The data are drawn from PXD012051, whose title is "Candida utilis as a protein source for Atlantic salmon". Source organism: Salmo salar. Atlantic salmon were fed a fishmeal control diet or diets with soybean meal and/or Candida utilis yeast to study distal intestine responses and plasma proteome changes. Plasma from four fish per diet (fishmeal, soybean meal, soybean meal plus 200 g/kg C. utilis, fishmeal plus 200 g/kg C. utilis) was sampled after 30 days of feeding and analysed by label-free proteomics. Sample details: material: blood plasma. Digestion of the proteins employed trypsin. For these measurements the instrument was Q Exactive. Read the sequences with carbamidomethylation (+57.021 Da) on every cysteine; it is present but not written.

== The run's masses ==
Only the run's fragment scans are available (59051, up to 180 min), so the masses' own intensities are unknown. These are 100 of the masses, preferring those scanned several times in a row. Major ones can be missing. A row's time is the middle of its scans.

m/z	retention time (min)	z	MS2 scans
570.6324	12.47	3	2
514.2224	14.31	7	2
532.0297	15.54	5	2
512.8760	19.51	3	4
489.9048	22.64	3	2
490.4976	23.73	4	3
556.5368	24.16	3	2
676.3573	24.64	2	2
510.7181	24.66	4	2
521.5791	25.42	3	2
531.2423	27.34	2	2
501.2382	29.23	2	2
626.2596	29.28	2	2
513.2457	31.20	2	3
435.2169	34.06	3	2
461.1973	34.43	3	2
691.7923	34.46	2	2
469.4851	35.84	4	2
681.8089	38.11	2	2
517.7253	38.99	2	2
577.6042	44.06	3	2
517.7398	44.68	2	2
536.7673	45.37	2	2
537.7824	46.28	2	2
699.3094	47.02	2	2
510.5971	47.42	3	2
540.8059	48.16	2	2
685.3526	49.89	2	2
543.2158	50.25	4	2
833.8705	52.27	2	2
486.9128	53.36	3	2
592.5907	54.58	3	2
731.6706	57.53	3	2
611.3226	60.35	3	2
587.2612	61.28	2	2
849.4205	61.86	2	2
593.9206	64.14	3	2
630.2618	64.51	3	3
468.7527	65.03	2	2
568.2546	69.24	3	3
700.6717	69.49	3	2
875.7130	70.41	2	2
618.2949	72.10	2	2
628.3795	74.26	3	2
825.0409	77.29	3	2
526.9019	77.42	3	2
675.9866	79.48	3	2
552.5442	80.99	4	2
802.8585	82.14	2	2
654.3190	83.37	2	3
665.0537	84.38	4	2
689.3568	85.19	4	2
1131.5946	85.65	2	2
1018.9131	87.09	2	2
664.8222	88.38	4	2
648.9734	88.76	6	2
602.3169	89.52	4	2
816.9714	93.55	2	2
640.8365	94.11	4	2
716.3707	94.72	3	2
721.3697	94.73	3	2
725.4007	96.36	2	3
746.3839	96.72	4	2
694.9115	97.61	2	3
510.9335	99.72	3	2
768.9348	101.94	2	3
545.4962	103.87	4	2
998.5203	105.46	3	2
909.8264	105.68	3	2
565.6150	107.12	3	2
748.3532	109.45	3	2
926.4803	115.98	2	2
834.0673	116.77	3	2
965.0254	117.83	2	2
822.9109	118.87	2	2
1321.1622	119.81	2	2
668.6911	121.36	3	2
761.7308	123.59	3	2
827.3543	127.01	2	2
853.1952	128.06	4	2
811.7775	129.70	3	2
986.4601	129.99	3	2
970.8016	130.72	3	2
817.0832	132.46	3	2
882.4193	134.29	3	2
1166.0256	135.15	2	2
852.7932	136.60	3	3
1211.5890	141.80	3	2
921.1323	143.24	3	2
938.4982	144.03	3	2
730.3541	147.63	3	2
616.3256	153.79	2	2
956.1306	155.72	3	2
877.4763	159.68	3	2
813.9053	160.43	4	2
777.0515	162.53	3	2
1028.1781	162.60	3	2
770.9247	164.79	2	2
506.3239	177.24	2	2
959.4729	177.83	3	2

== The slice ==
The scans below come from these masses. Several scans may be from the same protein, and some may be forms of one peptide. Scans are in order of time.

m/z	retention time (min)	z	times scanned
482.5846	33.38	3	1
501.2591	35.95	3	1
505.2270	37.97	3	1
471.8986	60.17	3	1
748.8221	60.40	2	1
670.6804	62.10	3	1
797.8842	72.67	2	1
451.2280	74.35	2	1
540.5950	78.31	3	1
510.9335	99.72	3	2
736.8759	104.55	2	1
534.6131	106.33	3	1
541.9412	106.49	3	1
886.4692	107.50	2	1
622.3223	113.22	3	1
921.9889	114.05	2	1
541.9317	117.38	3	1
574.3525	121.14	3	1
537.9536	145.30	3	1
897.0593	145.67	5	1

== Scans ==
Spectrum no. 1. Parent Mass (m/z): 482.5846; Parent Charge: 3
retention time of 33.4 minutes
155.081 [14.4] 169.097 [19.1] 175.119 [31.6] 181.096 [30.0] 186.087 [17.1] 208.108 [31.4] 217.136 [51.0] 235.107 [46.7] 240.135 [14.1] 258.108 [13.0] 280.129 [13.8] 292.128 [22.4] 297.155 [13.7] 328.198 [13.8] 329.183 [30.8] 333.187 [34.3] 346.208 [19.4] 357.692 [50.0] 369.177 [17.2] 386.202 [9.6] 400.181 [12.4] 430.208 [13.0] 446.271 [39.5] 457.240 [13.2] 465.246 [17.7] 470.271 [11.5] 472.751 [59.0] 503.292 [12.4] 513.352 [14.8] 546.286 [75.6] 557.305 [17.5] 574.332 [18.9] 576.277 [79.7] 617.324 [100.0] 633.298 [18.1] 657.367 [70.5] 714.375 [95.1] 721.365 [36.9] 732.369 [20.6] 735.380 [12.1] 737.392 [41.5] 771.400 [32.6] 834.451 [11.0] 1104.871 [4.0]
Ion assignments: y3 (346.208), y5 (546.286), y6 (617.324), y7 (714.375), y7^2 (357.692), y8 (771.400), y8^2 (386.202), b5 (576.277), b7 (732.369), y3-H2O (328.198), y3-NH3 (329.183), y4-H2O (457.240), b4-H2O (430.208), b5-NH3^2 (280.129), a2 (235.107), int. GP (155.081), int. PA (169.097), int. GQ (186.087), int. PAA (240.135), int. EQ (258.108), int. GPAA (297.155), int. PAAE (369.177), int. AAEQ (400.181)
Possible identities:
  DFKGQVGPAAEQAK: 90%
Protein: Apolipoprotein A-I (APOA1, B5XBH3)

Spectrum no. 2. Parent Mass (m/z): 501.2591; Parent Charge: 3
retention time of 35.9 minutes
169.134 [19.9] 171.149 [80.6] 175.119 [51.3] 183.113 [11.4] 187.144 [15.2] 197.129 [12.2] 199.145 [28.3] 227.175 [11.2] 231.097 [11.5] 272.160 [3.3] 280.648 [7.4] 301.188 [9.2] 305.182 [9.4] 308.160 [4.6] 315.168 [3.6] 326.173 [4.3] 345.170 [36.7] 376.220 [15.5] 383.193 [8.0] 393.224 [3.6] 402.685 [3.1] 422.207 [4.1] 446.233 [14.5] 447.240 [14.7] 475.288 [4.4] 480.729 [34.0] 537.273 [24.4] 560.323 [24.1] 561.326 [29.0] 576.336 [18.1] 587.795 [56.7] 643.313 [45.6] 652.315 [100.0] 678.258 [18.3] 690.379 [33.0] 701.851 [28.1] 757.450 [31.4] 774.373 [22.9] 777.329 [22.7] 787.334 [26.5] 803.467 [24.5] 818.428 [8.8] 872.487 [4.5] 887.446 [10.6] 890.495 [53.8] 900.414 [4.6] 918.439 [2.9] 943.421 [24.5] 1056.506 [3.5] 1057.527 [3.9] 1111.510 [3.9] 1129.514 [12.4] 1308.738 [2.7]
Ion assignments: y1 (175.119), y4^2 (280.648), y5^2 (345.170), y6^2 (402.685), y8^2 (480.729), y9^2 (537.273), y10^2 (587.795), y11^2 (652.315), y12^2 (701.851), b2 (199.145), y6-NH3 (787.334), y8-NH3 (943.421), y11-H2O^2 (643.313), a2 (171.149), int. ET (231.097), int. TLG (272.160)
Possible identities:
  VVETLGVDENRDR: 99%
Protein: Collagen alpha-3(VI) chain isoform X1 (LOC106586061, A0ABM3DYG7)

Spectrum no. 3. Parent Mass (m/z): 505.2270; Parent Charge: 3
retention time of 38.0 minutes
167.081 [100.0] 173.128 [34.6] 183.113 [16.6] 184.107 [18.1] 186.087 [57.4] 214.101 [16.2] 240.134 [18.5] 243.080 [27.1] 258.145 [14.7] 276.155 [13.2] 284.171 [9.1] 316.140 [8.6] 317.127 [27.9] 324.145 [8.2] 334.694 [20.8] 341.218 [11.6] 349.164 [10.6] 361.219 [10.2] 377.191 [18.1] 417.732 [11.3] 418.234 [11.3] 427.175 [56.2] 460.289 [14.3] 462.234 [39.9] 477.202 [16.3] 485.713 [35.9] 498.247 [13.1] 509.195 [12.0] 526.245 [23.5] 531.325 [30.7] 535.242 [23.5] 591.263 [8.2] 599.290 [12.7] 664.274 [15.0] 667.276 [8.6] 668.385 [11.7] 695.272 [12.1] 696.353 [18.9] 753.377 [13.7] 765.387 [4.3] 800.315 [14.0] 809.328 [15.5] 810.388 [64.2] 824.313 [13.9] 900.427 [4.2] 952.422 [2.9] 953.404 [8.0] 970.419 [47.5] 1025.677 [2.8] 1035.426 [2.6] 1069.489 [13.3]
Ion assignments: y2 (276.155), y3 (462.234), y4 (599.290), y5 (696.353), y6 (753.377), y6^2 (377.191), y7 (810.388), y8 (970.419), y8^2 (485.713), y9 (1069.489), y9^2 (535.242), b3 (317.127), y2-H2O (258.145), y8-H2O (952.422), y8-NH3 (953.404), y8-NH3^2 (477.202), b2-NH3 (243.080), b4-H2O (427.175), b5-H2O (526.245), b8-H2O (800.315), b10-NH3 (1035.426), int. GQ (186.087), int. HW (324.145), int. GGPH (349.164)
Possible identities:
  QMGQVCGGPHWEK: 99%
Protein: Cysteine-rich motor neuron 1 protein (LOC106613828, A0A1S3T5U8)

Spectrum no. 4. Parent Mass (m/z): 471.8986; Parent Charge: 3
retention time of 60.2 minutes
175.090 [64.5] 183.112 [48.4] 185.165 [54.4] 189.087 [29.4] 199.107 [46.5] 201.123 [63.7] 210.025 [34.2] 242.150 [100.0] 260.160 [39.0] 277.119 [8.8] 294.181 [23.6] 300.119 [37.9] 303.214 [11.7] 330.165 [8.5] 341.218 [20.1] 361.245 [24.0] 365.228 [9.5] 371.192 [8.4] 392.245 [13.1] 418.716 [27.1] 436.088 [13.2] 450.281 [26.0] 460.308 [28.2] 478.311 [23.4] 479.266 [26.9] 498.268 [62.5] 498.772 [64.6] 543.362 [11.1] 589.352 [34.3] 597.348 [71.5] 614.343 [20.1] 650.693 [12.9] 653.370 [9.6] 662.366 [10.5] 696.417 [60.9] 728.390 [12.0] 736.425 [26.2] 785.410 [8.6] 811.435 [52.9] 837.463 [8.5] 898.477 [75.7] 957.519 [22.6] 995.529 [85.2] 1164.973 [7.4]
Ion assignments: y2 (303.214), y3 (450.281), y4 (597.348), y5 (696.417), y7 (898.477), y8 (995.529), y8^2 (498.268), a2 (175.090), int. PSD (300.119), y8^2+i (498.772)
Possible identities:
  MASEPSDVFFKR: 99%
Protein: Collagen alpha-3(VI) chain isoform X1 (LOC106586061, A0ABM3DYG7)
Probably co-isolated: KHVLPTFEVTLK, 3+, precursor 471.28. Ions: y3 (361.245), b3 (365.228), b4 (478.311), y5 (589.352), y6 (736.425)

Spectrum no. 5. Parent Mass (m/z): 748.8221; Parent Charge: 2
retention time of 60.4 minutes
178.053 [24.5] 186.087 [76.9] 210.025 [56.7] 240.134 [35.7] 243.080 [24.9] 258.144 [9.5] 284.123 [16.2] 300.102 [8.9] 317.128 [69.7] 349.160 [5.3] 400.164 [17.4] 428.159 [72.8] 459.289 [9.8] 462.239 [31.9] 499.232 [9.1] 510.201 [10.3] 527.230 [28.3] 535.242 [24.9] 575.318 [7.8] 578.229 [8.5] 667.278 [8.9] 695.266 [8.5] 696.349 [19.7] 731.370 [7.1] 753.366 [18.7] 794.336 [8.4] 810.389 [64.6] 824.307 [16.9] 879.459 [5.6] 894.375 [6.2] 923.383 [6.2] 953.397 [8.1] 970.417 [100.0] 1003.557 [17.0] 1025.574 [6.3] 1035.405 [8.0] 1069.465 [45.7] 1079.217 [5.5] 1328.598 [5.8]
Against scan 3, this peptide measures about 17.03 Da lighter. Recurring here: scan 3's y3, y5, y6, y7, y8 and y9^2. Shifted by that mass: scan 3's b3 to 300.102.
Ion assignments: y3 (462.239), y5 (696.349), y6 (753.366), y7 (810.389), y8 (970.417), y9^2 (535.242), b2 (243.080), b3 (300.102), b4 (428.159), b5 (527.230), b10 (1035.405), y2-H2O (258.144), y8-NH3 (953.397), b5-NH3 (510.201), a4 (400.164), a5 (499.232), int. GQ (186.087), int. MGQ (317.128), int. GGPH (349.160)
Possible identities:
  (pyro)-QMGQVCGGPHWEK: 99%
Protein: Cysteine-rich motor neuron 1 protein (LOC106613828, A0A1S3T5U8)

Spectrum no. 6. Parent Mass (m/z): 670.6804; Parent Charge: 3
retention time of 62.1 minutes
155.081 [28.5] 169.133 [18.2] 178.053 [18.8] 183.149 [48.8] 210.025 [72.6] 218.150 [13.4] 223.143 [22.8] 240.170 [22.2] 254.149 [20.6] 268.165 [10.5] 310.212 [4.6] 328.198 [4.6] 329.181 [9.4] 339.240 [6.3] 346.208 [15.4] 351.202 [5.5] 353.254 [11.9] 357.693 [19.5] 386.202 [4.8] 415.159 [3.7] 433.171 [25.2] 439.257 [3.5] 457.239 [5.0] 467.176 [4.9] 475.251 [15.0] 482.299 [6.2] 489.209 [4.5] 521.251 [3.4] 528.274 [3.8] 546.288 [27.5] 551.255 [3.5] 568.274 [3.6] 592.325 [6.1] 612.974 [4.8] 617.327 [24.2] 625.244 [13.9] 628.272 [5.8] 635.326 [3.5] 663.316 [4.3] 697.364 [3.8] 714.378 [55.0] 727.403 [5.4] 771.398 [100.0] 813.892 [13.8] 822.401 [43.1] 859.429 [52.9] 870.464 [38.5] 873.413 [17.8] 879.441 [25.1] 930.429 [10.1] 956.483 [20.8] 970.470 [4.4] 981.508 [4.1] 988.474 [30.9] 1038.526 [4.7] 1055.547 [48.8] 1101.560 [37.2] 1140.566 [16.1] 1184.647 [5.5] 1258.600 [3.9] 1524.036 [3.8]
Against scan 1, the neutral mass is about 564.29 Da heavier. The peaks in common include scan 1's y3, y5, y6, y7, y7^2, y8 and y8^2. Shifted by that mass: scan 1's b5 to 1140.566 (b11 here).
Ion assignments: y2 (218.150), y3 (346.208), y4 (475.251), y5 (546.288), y6 (617.327), y7 (714.378), y7^2 (357.693), y8 (771.398), y8^2 (386.202), y9 (870.464), y11 (1055.547), y11^2 (528.274), y12^2 (592.325), y16^2 (822.401), b3 (254.149), b11 (1140.566), b14^2 (697.364), y3-H2O (328.198), y3-NH3 (329.181), y4-H2O (457.239), y10-NH3 (981.508), y11-NH3 (1038.526), y16-NH3^2 (813.892), int. GP (155.081), int. GPL (268.165), int. PAAEQA (568.274)
Possible identities:
  VGPLTN(-nh3)DFKGQVGPAAEQAK: 70%
Protein: Apolipoprotein A-I (APOA1, B5XBH3), if the peptide is right

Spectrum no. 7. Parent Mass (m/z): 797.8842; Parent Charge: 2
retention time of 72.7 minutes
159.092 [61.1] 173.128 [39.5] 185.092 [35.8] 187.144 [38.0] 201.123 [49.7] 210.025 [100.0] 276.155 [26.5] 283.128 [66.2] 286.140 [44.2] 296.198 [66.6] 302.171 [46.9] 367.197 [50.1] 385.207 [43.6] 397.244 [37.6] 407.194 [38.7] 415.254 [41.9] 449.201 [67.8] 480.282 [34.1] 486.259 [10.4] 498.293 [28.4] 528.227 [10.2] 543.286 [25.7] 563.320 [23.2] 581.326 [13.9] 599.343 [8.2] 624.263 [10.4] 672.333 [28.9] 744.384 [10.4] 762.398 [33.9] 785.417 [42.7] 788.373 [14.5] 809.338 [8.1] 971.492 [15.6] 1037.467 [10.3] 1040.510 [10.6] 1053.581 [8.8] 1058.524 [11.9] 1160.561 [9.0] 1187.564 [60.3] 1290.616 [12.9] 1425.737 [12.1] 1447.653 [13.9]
Ion assignments: y2 (276.155), y3 (407.194), y6 (809.338), b5 (543.286), b6 (672.333), b7 (785.417), b8 (971.492), b9 (1058.524), b10 (1187.564), b12 (1447.653), b9-H2O (1040.510), a2 (187.144), prec-H2O^2 (788.373), imm. W (159.092)
Possible identities:
  TLRGDELWSEMEK at M+1: 99%
Protein: Cysteine-rich motor neuron 1 protein (LOC106613828, A0A1S3T5U8)

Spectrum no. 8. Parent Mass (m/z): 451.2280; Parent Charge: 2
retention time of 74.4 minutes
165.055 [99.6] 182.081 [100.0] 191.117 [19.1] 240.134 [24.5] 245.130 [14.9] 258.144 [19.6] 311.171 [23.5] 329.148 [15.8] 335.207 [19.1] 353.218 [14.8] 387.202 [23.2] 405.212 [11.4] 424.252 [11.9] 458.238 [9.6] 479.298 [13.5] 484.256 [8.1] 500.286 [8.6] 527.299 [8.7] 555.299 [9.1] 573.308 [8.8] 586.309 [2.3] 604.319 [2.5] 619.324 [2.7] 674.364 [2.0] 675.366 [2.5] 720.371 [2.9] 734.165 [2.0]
Ion assignments: y1 (182.081), y2 (329.148), b2 (258.144), b5 (573.308), b6 (720.371), b2-H2O (240.134), b3-H2O (353.218), b4-H2O (484.256), b5-H2O (555.299), int. LM (245.130)
Possible identities:
  EKLMAFY: 90%
Protein: Apolipoprotein A-I (APOA1, B5XBH3)

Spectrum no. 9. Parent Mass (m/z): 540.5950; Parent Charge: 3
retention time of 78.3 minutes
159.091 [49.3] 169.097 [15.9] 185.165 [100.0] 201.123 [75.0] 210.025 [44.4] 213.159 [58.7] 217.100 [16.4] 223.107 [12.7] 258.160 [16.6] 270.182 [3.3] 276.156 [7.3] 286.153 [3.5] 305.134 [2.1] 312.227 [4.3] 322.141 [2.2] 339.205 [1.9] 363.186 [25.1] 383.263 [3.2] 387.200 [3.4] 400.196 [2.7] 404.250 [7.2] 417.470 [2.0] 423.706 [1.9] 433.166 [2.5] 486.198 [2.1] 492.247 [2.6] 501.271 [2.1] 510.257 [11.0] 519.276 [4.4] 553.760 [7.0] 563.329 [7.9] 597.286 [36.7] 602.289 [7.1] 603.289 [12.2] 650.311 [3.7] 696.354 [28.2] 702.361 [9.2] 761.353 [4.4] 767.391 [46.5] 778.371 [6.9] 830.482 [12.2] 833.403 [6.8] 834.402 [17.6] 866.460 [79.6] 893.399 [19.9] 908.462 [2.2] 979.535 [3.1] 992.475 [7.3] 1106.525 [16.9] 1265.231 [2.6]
Ion assignments: y2 (276.156), y3 (404.250), y4 (519.276), y5 (650.311), y6 (778.371), y7 (893.399), y8 (992.475), y9 (1106.525), y9^2 (553.760), y10^2 (603.289), y4-H2O (501.271), y6-NH3 (761.353), a2 (201.123), a3 (387.200), int. WVN (400.196), imm. W (159.091)
Possible identities:
  DLWVNVDQMDKEK: 99%
Protein: Plexin domain-containing protein 2 isoform X1 (LOC106578707, A0A1S3NDV5)

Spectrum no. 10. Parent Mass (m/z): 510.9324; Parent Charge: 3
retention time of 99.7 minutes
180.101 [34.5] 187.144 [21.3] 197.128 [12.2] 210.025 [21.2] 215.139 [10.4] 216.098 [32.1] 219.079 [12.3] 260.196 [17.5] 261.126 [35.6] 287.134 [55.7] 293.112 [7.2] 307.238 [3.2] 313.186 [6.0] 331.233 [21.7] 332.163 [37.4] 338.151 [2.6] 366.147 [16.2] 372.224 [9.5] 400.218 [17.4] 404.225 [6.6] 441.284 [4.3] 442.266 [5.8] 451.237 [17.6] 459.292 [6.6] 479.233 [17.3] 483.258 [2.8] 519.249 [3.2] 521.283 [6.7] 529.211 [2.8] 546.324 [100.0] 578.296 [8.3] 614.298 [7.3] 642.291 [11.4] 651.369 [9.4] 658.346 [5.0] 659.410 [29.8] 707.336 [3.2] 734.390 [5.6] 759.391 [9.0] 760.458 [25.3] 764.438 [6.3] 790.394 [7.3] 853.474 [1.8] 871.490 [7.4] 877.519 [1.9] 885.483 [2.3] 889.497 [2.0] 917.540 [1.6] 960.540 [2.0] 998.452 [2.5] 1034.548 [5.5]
Ion assignments: y2 (260.196), y3 (331.233), y4 (459.292), y5 (546.324), y6 (659.410), y7 (760.458), y8 (889.497), b2 (261.126), b3 (332.163), b4 (479.233), b5 (642.291), y4-H2O (441.284), y4-NH3 (442.266), y8-H2O (871.490), y9-H2O (1034.548), b2-CH4SO (197.128), b5-CH4SO (578.296), b6-CH4SO (707.336), a4 (451.237), a5 (614.298), int. TI-CO (187.144), int. TI (215.139), int. SQ (216.098), int. M(ox)A (219.079), int. SQA (287.134), int. YE (293.112), int. QAI (313.186), int. M(ox)AF (366.147), int. ISQA (400.218), int. M(ox)AFY (529.211)
Possible identities:
  LM(ox)AFYETISQAIK: 99%
Protein: Apolipoprotein A-I (APOA1, B5XBH3)

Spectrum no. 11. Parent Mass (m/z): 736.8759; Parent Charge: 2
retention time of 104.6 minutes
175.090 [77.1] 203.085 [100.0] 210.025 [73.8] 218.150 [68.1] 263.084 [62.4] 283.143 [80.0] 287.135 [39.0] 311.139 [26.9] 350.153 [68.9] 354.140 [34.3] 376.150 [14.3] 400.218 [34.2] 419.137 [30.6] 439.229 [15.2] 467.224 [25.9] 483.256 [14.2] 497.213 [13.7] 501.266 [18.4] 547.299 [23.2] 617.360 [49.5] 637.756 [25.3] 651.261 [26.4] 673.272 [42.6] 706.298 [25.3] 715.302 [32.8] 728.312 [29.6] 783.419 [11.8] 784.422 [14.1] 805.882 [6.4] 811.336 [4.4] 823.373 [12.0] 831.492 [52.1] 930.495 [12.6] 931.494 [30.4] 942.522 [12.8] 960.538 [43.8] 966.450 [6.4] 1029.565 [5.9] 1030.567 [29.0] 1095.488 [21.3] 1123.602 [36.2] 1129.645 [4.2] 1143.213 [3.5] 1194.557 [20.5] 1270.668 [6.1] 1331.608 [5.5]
Ion assignments: y2 (218.150), y6 (617.360), y8 (831.492), y9 (960.538), y10 (1123.602), y11 (1270.668), b2 (203.085), b3 (350.153), y9-H2O (942.522), a2 (175.090), int. SQA (287.135), int. ISQA (400.218)
Possible identities:
  MAFYETISQAIKA: 99%
Protein: Apolipoprotein A-I (APOA1, B5XBH3)

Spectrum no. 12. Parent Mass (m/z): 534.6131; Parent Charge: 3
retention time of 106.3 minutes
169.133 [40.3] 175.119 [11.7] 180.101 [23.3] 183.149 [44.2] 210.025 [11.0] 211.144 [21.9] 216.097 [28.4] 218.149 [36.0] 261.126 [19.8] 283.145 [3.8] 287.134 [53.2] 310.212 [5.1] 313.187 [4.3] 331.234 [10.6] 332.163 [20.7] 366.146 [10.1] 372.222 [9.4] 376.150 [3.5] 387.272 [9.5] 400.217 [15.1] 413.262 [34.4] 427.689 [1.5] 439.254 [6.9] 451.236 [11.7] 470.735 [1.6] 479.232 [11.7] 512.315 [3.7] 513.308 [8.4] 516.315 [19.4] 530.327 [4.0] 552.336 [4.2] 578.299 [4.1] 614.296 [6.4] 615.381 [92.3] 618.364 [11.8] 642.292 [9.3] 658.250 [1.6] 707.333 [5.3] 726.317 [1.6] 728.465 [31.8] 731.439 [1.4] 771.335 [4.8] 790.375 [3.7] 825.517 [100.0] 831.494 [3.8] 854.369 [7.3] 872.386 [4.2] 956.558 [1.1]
Against scan 10, this peptide measures about 71.04 Da heavier. Shared peaks include scan 10's b2, b3, b4 and b5. Shifted by that mass: scan 10's y2 to 331.234 (y3 here), y4 to 530.327 (y5 here), y7 to 831.494 (y8 here).
Ion assignments: y2 (218.149), y3 (331.234), y5 (530.327), y8 (831.494), b2 (261.126), b3 (332.163), b4 (479.232), b5 (642.292), b6 (771.335), b7 (872.386), y5-NH3 (513.308), b5-CH4SO (578.299), b7-H2O (854.369), a4 (451.236), a5 (614.296)
Possible identities:
  LM(ox)AFYETISQAIKA: 99%
Protein: Apolipoprotein A-I (APOA1, B5XBH3)
Probably co-isolated: LMPIVEIVR, 2+, precursor 535.33. Ions: y1 (175.119), y3 (387.272), y4 (516.315), y5 (615.381), y6 (728.465), y7 (825.517), y8 (956.558)

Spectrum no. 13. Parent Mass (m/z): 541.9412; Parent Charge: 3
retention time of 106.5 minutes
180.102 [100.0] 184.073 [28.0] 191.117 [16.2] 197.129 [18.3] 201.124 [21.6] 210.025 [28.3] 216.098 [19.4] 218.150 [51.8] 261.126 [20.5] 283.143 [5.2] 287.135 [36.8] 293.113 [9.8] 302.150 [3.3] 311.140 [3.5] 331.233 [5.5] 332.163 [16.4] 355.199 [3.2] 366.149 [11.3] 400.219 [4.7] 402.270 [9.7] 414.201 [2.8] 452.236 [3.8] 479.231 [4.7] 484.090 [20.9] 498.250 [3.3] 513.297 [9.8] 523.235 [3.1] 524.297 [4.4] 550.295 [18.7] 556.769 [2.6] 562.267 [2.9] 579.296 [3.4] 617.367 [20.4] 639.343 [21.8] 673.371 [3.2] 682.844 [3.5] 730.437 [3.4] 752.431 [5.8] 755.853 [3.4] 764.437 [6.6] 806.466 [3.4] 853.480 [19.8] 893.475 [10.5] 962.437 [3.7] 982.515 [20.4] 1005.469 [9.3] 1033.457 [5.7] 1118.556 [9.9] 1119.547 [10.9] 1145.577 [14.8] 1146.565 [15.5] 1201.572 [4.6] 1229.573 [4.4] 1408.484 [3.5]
Ion assignments: none
Possible identities: no reliable match

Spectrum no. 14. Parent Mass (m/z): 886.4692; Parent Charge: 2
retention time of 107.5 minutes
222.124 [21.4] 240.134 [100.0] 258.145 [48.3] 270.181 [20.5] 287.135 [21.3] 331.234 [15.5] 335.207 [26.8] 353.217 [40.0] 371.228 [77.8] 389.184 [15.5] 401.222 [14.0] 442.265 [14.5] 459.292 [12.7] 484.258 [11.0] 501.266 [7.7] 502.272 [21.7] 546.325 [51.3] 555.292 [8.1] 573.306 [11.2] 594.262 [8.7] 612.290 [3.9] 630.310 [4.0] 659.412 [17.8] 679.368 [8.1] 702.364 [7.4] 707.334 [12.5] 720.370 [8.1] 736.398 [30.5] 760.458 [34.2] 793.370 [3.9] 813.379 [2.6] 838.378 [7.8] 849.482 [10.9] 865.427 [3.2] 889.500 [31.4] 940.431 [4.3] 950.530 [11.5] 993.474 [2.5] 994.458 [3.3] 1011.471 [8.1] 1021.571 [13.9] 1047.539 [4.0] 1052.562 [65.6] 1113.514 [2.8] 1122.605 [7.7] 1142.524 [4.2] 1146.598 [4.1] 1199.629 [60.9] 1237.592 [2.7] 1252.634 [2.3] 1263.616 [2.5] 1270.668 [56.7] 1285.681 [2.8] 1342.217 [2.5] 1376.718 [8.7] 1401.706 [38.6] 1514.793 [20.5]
Against scan 8, the neutral mass is about 870.48 Da heavier. Recurring here: scan 8's b2, b5 and b6. Moved by the same mass: scan 8's y1 to 1052.562 (y9 here), y2 to 1199.629 (y10 here).
Ion assignments: y3 (331.234), y4 (459.292), y5 (546.325), y6 (659.412), y7 (760.458), y8 (889.500), y9 (1052.562), y10 (1199.629), y11 (1270.668), y12 (1401.706), y13 (1514.793), b2 (258.145), b3 (371.228), b4 (502.272), b5 (573.306), b6 (720.370), y4-NH3 (442.265), b2-H2O (240.134), b3-H2O (353.217), b4-H2O (484.258), b5-H2O (555.292), b6-H2O (702.364), b7-H2O (865.427), int. SQA (287.135)
Possible identities:
  EKLMAFYETISQAIK: 99%
Protein: Apolipoprotein A-I (APOA1, B5XBH3)

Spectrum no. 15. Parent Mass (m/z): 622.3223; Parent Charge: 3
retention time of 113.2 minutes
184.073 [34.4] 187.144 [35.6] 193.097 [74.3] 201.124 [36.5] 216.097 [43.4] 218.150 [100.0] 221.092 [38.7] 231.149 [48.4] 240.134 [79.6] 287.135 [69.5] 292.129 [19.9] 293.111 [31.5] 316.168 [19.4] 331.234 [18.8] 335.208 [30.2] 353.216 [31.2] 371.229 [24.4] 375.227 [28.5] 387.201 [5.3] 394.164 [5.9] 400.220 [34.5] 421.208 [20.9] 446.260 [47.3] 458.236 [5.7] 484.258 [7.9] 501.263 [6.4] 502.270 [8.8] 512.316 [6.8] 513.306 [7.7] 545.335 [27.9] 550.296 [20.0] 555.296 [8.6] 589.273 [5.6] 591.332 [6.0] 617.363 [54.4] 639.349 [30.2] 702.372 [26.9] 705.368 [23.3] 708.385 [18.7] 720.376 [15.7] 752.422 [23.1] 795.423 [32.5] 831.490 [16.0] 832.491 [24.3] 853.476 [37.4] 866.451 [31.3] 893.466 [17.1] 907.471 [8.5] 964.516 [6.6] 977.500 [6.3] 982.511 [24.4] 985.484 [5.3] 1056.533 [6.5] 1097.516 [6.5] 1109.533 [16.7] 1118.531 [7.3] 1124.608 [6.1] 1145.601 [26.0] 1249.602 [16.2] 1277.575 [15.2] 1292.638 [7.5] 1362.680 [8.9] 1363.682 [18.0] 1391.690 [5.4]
Against scan 14, this peptide measures about 93.02 Da heavier. Recurring here: that scan's b3, b4 and b6. Shifted by that mass: that scan's y8 to 982.511 (y9 here), y9 to 1145.601 (y10 here), y10 to 1292.638 (y11 here), y11 to 1363.682 (y12 here).
Ion assignments: y2 (218.150), y3 (331.234), y6 (617.363), y8 (831.490), y9 (982.511), y10 (1145.601), y11 (1292.638), y12 (1363.682), b3 (371.229), b4 (502.270), b6 (720.376), y2-NH3 (201.124), y5-NH3 (513.306), y9-H2O (964.516), b2-H2O (240.134), b3-H2O (353.216), b4-H2O (484.258), b5-H2O (555.296), b6-H2O (702.372), int. SQA (287.135), int. LMA (316.168), int. ISQA (400.220)
Possible identities:
  EKLMAFYETISQAIKA plus a sodium ion in place of a proton (+21.982 Da), site not determined: 90%
Protein: Apolipoprotein A-I (APOA1, B5XBH3)

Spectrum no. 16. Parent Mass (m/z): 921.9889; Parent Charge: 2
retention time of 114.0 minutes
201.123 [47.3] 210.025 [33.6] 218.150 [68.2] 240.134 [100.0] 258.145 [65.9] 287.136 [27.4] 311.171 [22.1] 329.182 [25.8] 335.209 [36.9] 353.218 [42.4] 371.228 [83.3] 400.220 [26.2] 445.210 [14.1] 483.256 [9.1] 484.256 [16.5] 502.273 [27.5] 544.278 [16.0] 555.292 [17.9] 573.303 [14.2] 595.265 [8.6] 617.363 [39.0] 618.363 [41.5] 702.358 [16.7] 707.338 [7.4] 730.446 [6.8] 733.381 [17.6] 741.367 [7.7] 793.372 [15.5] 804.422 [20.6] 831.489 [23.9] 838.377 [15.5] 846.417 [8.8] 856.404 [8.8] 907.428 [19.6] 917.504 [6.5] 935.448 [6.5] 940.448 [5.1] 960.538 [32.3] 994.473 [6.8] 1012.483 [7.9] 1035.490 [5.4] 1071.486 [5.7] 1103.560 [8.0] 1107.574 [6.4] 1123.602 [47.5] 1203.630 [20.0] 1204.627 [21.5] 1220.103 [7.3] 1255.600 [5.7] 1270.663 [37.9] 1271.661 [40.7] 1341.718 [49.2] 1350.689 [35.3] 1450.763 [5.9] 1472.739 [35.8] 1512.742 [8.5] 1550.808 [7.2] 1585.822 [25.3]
Relative to scan 15, the neutral mass is about 21.98 Da lighter. The peaks in common include scan 15's b3, b4, y2, y6 and y8. Shifted by that mass: that scan's y9 to 960.538, y10 to 1123.602, y11 to 1270.663, y12 to 1341.718.
Ion assignments: y2 (218.150), y6 (617.363), y7 (730.446), y8 (831.489), y9 (960.538), y10 (1123.602), y11 (1270.663), y12 (1341.718), y13 (1472.739), y14 (1585.822), b2 (258.145), b3 (371.228), b4 (502.273), b5 (573.303), b8 (1012.483), b13 (1512.742), y2-NH3 (201.123), b2-H2O (240.134), b3-H2O (353.218), b4-H2O (484.256), b5-H2O (555.292), b6-H2O (702.358), b8-H2O (994.473), b14-H2O^2 (804.422), int. SQA (287.136), int. ISQ-H2O (311.171), int. ISQ (329.182), int. ISQA (400.220), y11+i (1271.661)
Possible identities:
  EKLMAFYETISQAIKA: 99%
Protein: Apolipoprotein A-I (APOA1, B5XBH3)

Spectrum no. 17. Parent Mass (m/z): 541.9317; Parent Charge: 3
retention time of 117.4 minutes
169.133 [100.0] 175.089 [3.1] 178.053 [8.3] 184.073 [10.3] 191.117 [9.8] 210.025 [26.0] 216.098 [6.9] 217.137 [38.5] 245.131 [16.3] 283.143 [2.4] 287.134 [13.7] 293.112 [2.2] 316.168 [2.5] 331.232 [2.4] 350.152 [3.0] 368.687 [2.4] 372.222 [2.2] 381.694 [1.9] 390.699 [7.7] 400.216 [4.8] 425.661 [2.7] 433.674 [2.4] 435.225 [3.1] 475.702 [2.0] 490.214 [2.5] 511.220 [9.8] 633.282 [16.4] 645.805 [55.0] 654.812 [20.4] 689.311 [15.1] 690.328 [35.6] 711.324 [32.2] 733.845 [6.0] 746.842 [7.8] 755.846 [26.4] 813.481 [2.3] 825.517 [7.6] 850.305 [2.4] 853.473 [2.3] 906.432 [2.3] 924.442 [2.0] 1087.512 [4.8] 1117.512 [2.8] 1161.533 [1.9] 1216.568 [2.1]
Ion assignments: y3 (331.232), y10 (1161.533), y11^2 (654.812), y12^2 (690.328), y13^2 (755.846), b2 (245.131), b3 (316.168), y8-H2O (813.481), y11-H2O^2 (645.805), y13-H2O^2 (746.842), a2 (217.137), int. SQA (287.134), int. MAF (350.152), int. ISQA (400.216)
Possible identities:
  LMAFYETISQAIKA, carrying a calcium ion in place of two protons (+37.947 Da) at an undetermined site: 40%
Protein: Apolipoprotein A-I (APOA1, B5XBH3), if the peptide is right

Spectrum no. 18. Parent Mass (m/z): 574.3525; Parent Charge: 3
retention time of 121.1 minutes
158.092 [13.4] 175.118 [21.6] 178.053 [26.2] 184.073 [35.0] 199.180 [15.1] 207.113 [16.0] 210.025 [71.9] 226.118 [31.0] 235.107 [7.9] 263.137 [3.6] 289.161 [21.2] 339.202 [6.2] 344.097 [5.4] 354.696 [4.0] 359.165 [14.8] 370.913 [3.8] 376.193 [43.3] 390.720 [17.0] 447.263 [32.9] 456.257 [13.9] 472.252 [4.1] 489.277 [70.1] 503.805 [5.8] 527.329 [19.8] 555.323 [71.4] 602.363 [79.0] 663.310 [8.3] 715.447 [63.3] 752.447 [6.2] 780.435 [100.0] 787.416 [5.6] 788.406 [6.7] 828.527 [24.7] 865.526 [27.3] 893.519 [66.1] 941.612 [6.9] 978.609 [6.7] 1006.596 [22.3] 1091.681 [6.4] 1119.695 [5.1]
Ion assignments: y1 (175.118), y3 (289.161), y4 (376.193), y5 (489.277), y6 (602.363), y7 (715.447), y8 (828.527), y9 (941.612), b4 (456.257), b5 (555.323), b7 (780.435), b7^2 (390.720), b8 (893.519), b8^2 (447.263), b9 (1006.596), b9^2 (503.805), b10 (1119.695), y1-NH3 (158.092), y4-NH3 (359.165), y5-NH3 (472.252), a5 (527.329), a8 (865.526), a9 (978.609), int. PQ (226.118), int. PQL (339.202)
Possible identities:
  RIEGVPQLLILLSGGR: 65%
  RLEGVPQLLILLSGGR: 35%
The I/L forms fit the peaks equally well.
Protein: Collagen alpha-3(VI) chain isoform X1 (LOC106586061, A0ABM3DYG7)

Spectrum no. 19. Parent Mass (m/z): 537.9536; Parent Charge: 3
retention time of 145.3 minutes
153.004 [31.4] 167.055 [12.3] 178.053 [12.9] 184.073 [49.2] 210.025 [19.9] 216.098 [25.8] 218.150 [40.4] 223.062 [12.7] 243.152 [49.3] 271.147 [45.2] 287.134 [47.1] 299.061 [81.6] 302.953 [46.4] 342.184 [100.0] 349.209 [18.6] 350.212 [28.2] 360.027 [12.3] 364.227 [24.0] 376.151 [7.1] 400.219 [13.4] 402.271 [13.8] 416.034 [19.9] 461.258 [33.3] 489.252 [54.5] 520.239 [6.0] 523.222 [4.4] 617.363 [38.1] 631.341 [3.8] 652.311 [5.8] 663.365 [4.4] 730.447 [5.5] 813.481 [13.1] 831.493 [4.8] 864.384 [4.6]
Against scan 12, the neutral mass is about 10.02 Da heavier. Shared peaks include scan 12's y2 and y8. Shifted by that mass: that scan's b2 to 271.147, b3 to 342.184, b4 to 489.252, b5 to 652.311.
Ion assignments: y2 (218.150), y4 (402.271), y6 (617.363), y7 (730.447), y8 (831.493), b2 (271.147), b3 (342.184), b4 (489.252), b5 (652.311), y8-H2O (813.481), a2 (243.152), a4 (461.258), int. SQ (216.098), int. SQA (287.134), int. ISQA (400.219)
Possible identities:
  (+26)-LMAFYETISQAIKA: 90%
Protein: Apolipoprotein A-I (APOA1, B5XBH3)

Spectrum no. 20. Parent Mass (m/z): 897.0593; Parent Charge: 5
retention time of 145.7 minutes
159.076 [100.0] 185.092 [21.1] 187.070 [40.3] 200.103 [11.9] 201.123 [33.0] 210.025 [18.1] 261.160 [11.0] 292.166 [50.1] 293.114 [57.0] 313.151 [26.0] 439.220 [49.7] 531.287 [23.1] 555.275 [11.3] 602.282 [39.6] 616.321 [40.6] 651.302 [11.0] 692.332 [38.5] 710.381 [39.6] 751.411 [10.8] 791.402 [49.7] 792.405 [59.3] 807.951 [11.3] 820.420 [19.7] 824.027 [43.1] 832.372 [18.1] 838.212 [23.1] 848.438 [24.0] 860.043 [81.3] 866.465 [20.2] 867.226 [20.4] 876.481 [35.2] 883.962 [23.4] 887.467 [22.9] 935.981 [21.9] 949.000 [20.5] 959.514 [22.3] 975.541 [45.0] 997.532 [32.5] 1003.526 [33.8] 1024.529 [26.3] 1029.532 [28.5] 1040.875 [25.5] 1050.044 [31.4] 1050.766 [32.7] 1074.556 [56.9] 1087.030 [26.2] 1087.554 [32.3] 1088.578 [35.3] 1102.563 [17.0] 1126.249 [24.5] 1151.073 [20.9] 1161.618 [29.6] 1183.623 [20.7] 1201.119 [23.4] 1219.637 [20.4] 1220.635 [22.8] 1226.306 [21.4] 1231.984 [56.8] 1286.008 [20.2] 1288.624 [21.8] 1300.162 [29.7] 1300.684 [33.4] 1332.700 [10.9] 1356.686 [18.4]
Ion assignments: none
Possible identities: none found

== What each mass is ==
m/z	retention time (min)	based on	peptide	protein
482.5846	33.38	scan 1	DFKGQVGPAAEQAK	APOA1
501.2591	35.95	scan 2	VVETLGVDENRDR	Collagen alpha-3(VI) chain isoform X1 (A0ABM3DYG7)
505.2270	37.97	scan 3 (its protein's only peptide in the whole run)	QMGQVCGGPHWEK	Cysteine-rich motor neuron 1 protein (A0A1S3T5U8) (rests on one peptide)
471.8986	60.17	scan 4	MASEPSDVFFKR	Collagen alpha-3(VI) chain isoform X1 (A0ABM3DYG7)
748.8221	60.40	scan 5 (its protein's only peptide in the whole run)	(pyro)-QMGQVCGGPHWEK	Cysteine-rich motor neuron 1 protein (A0A1S3T5U8) (rests on one peptide)
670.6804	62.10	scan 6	VGPLTN(-nh3)DFKGQVGPAAEQAK (uncertain)	APOA1, if the peptide is right
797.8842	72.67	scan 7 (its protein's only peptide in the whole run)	TLRGDELWSEMEK at M+1	Cysteine-rich motor neuron 1 protein (A0A1S3T5U8) (rests on one peptide)
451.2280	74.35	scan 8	EKLMAFY	APOA1
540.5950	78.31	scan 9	DLWVNVDQMDKEK	Plexin domain-containing protein 2 isoform X1 (A0A1S3NDV5)
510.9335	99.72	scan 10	LM(ox)AFYETISQAIK	APOA1
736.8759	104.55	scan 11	MAFYETISQAIKA	APOA1
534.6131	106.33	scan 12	LM(ox)AFYETISQAIKA	APOA1
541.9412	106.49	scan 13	not assigned	-
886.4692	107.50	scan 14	EKLMAFYETISQAIK	APOA1
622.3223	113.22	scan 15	EKLMAFYETISQAIKA with a sodium ion in place of a proton (+21.982 Da); the site is not settled	APOA1
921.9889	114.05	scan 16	EKLMAFYETISQAIKA	APOA1
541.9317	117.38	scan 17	LMAFYETISQAIKA, carrying a calcium ion in place of two protons (+37.947 Da) at an undetermined site (only a guess)	APOA1, if the peptide is right
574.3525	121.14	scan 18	RIEGVPQLLILLSGGR (I or L uncertain)	Collagen alpha-3(VI) chain isoform X1 (A0ABM3DYG7)
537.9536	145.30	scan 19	(+26)-LMAFYETISQAIKA	APOA1
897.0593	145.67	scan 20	not assigned	-

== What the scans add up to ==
- Scans 1, 8, 10, 11, 12, 14, 15, 16 and 19: 7 peptides of Apolipoprotein A-I (APOA1, B5XBH3). These scans cover residues 233-262 of its 262 residues. Scans 6 and 17 may belong here too.
- Scans 2, 4 and 18: 3 peptides of Collagen alpha-3(VI) chain isoform X1 (LOC106586061, A0ABM3DYG7). These scans cover residues 8-20, 82-97 and 5170-5181 of its 5490 residues.
- Scans 3, 5 and 7: 2 peptides of Cysteine-rich motor neuron 1 protein (LOC106613828, A0A1S3T5U8). These scans cover residues 104-116 and 194-206 of its 329 residues.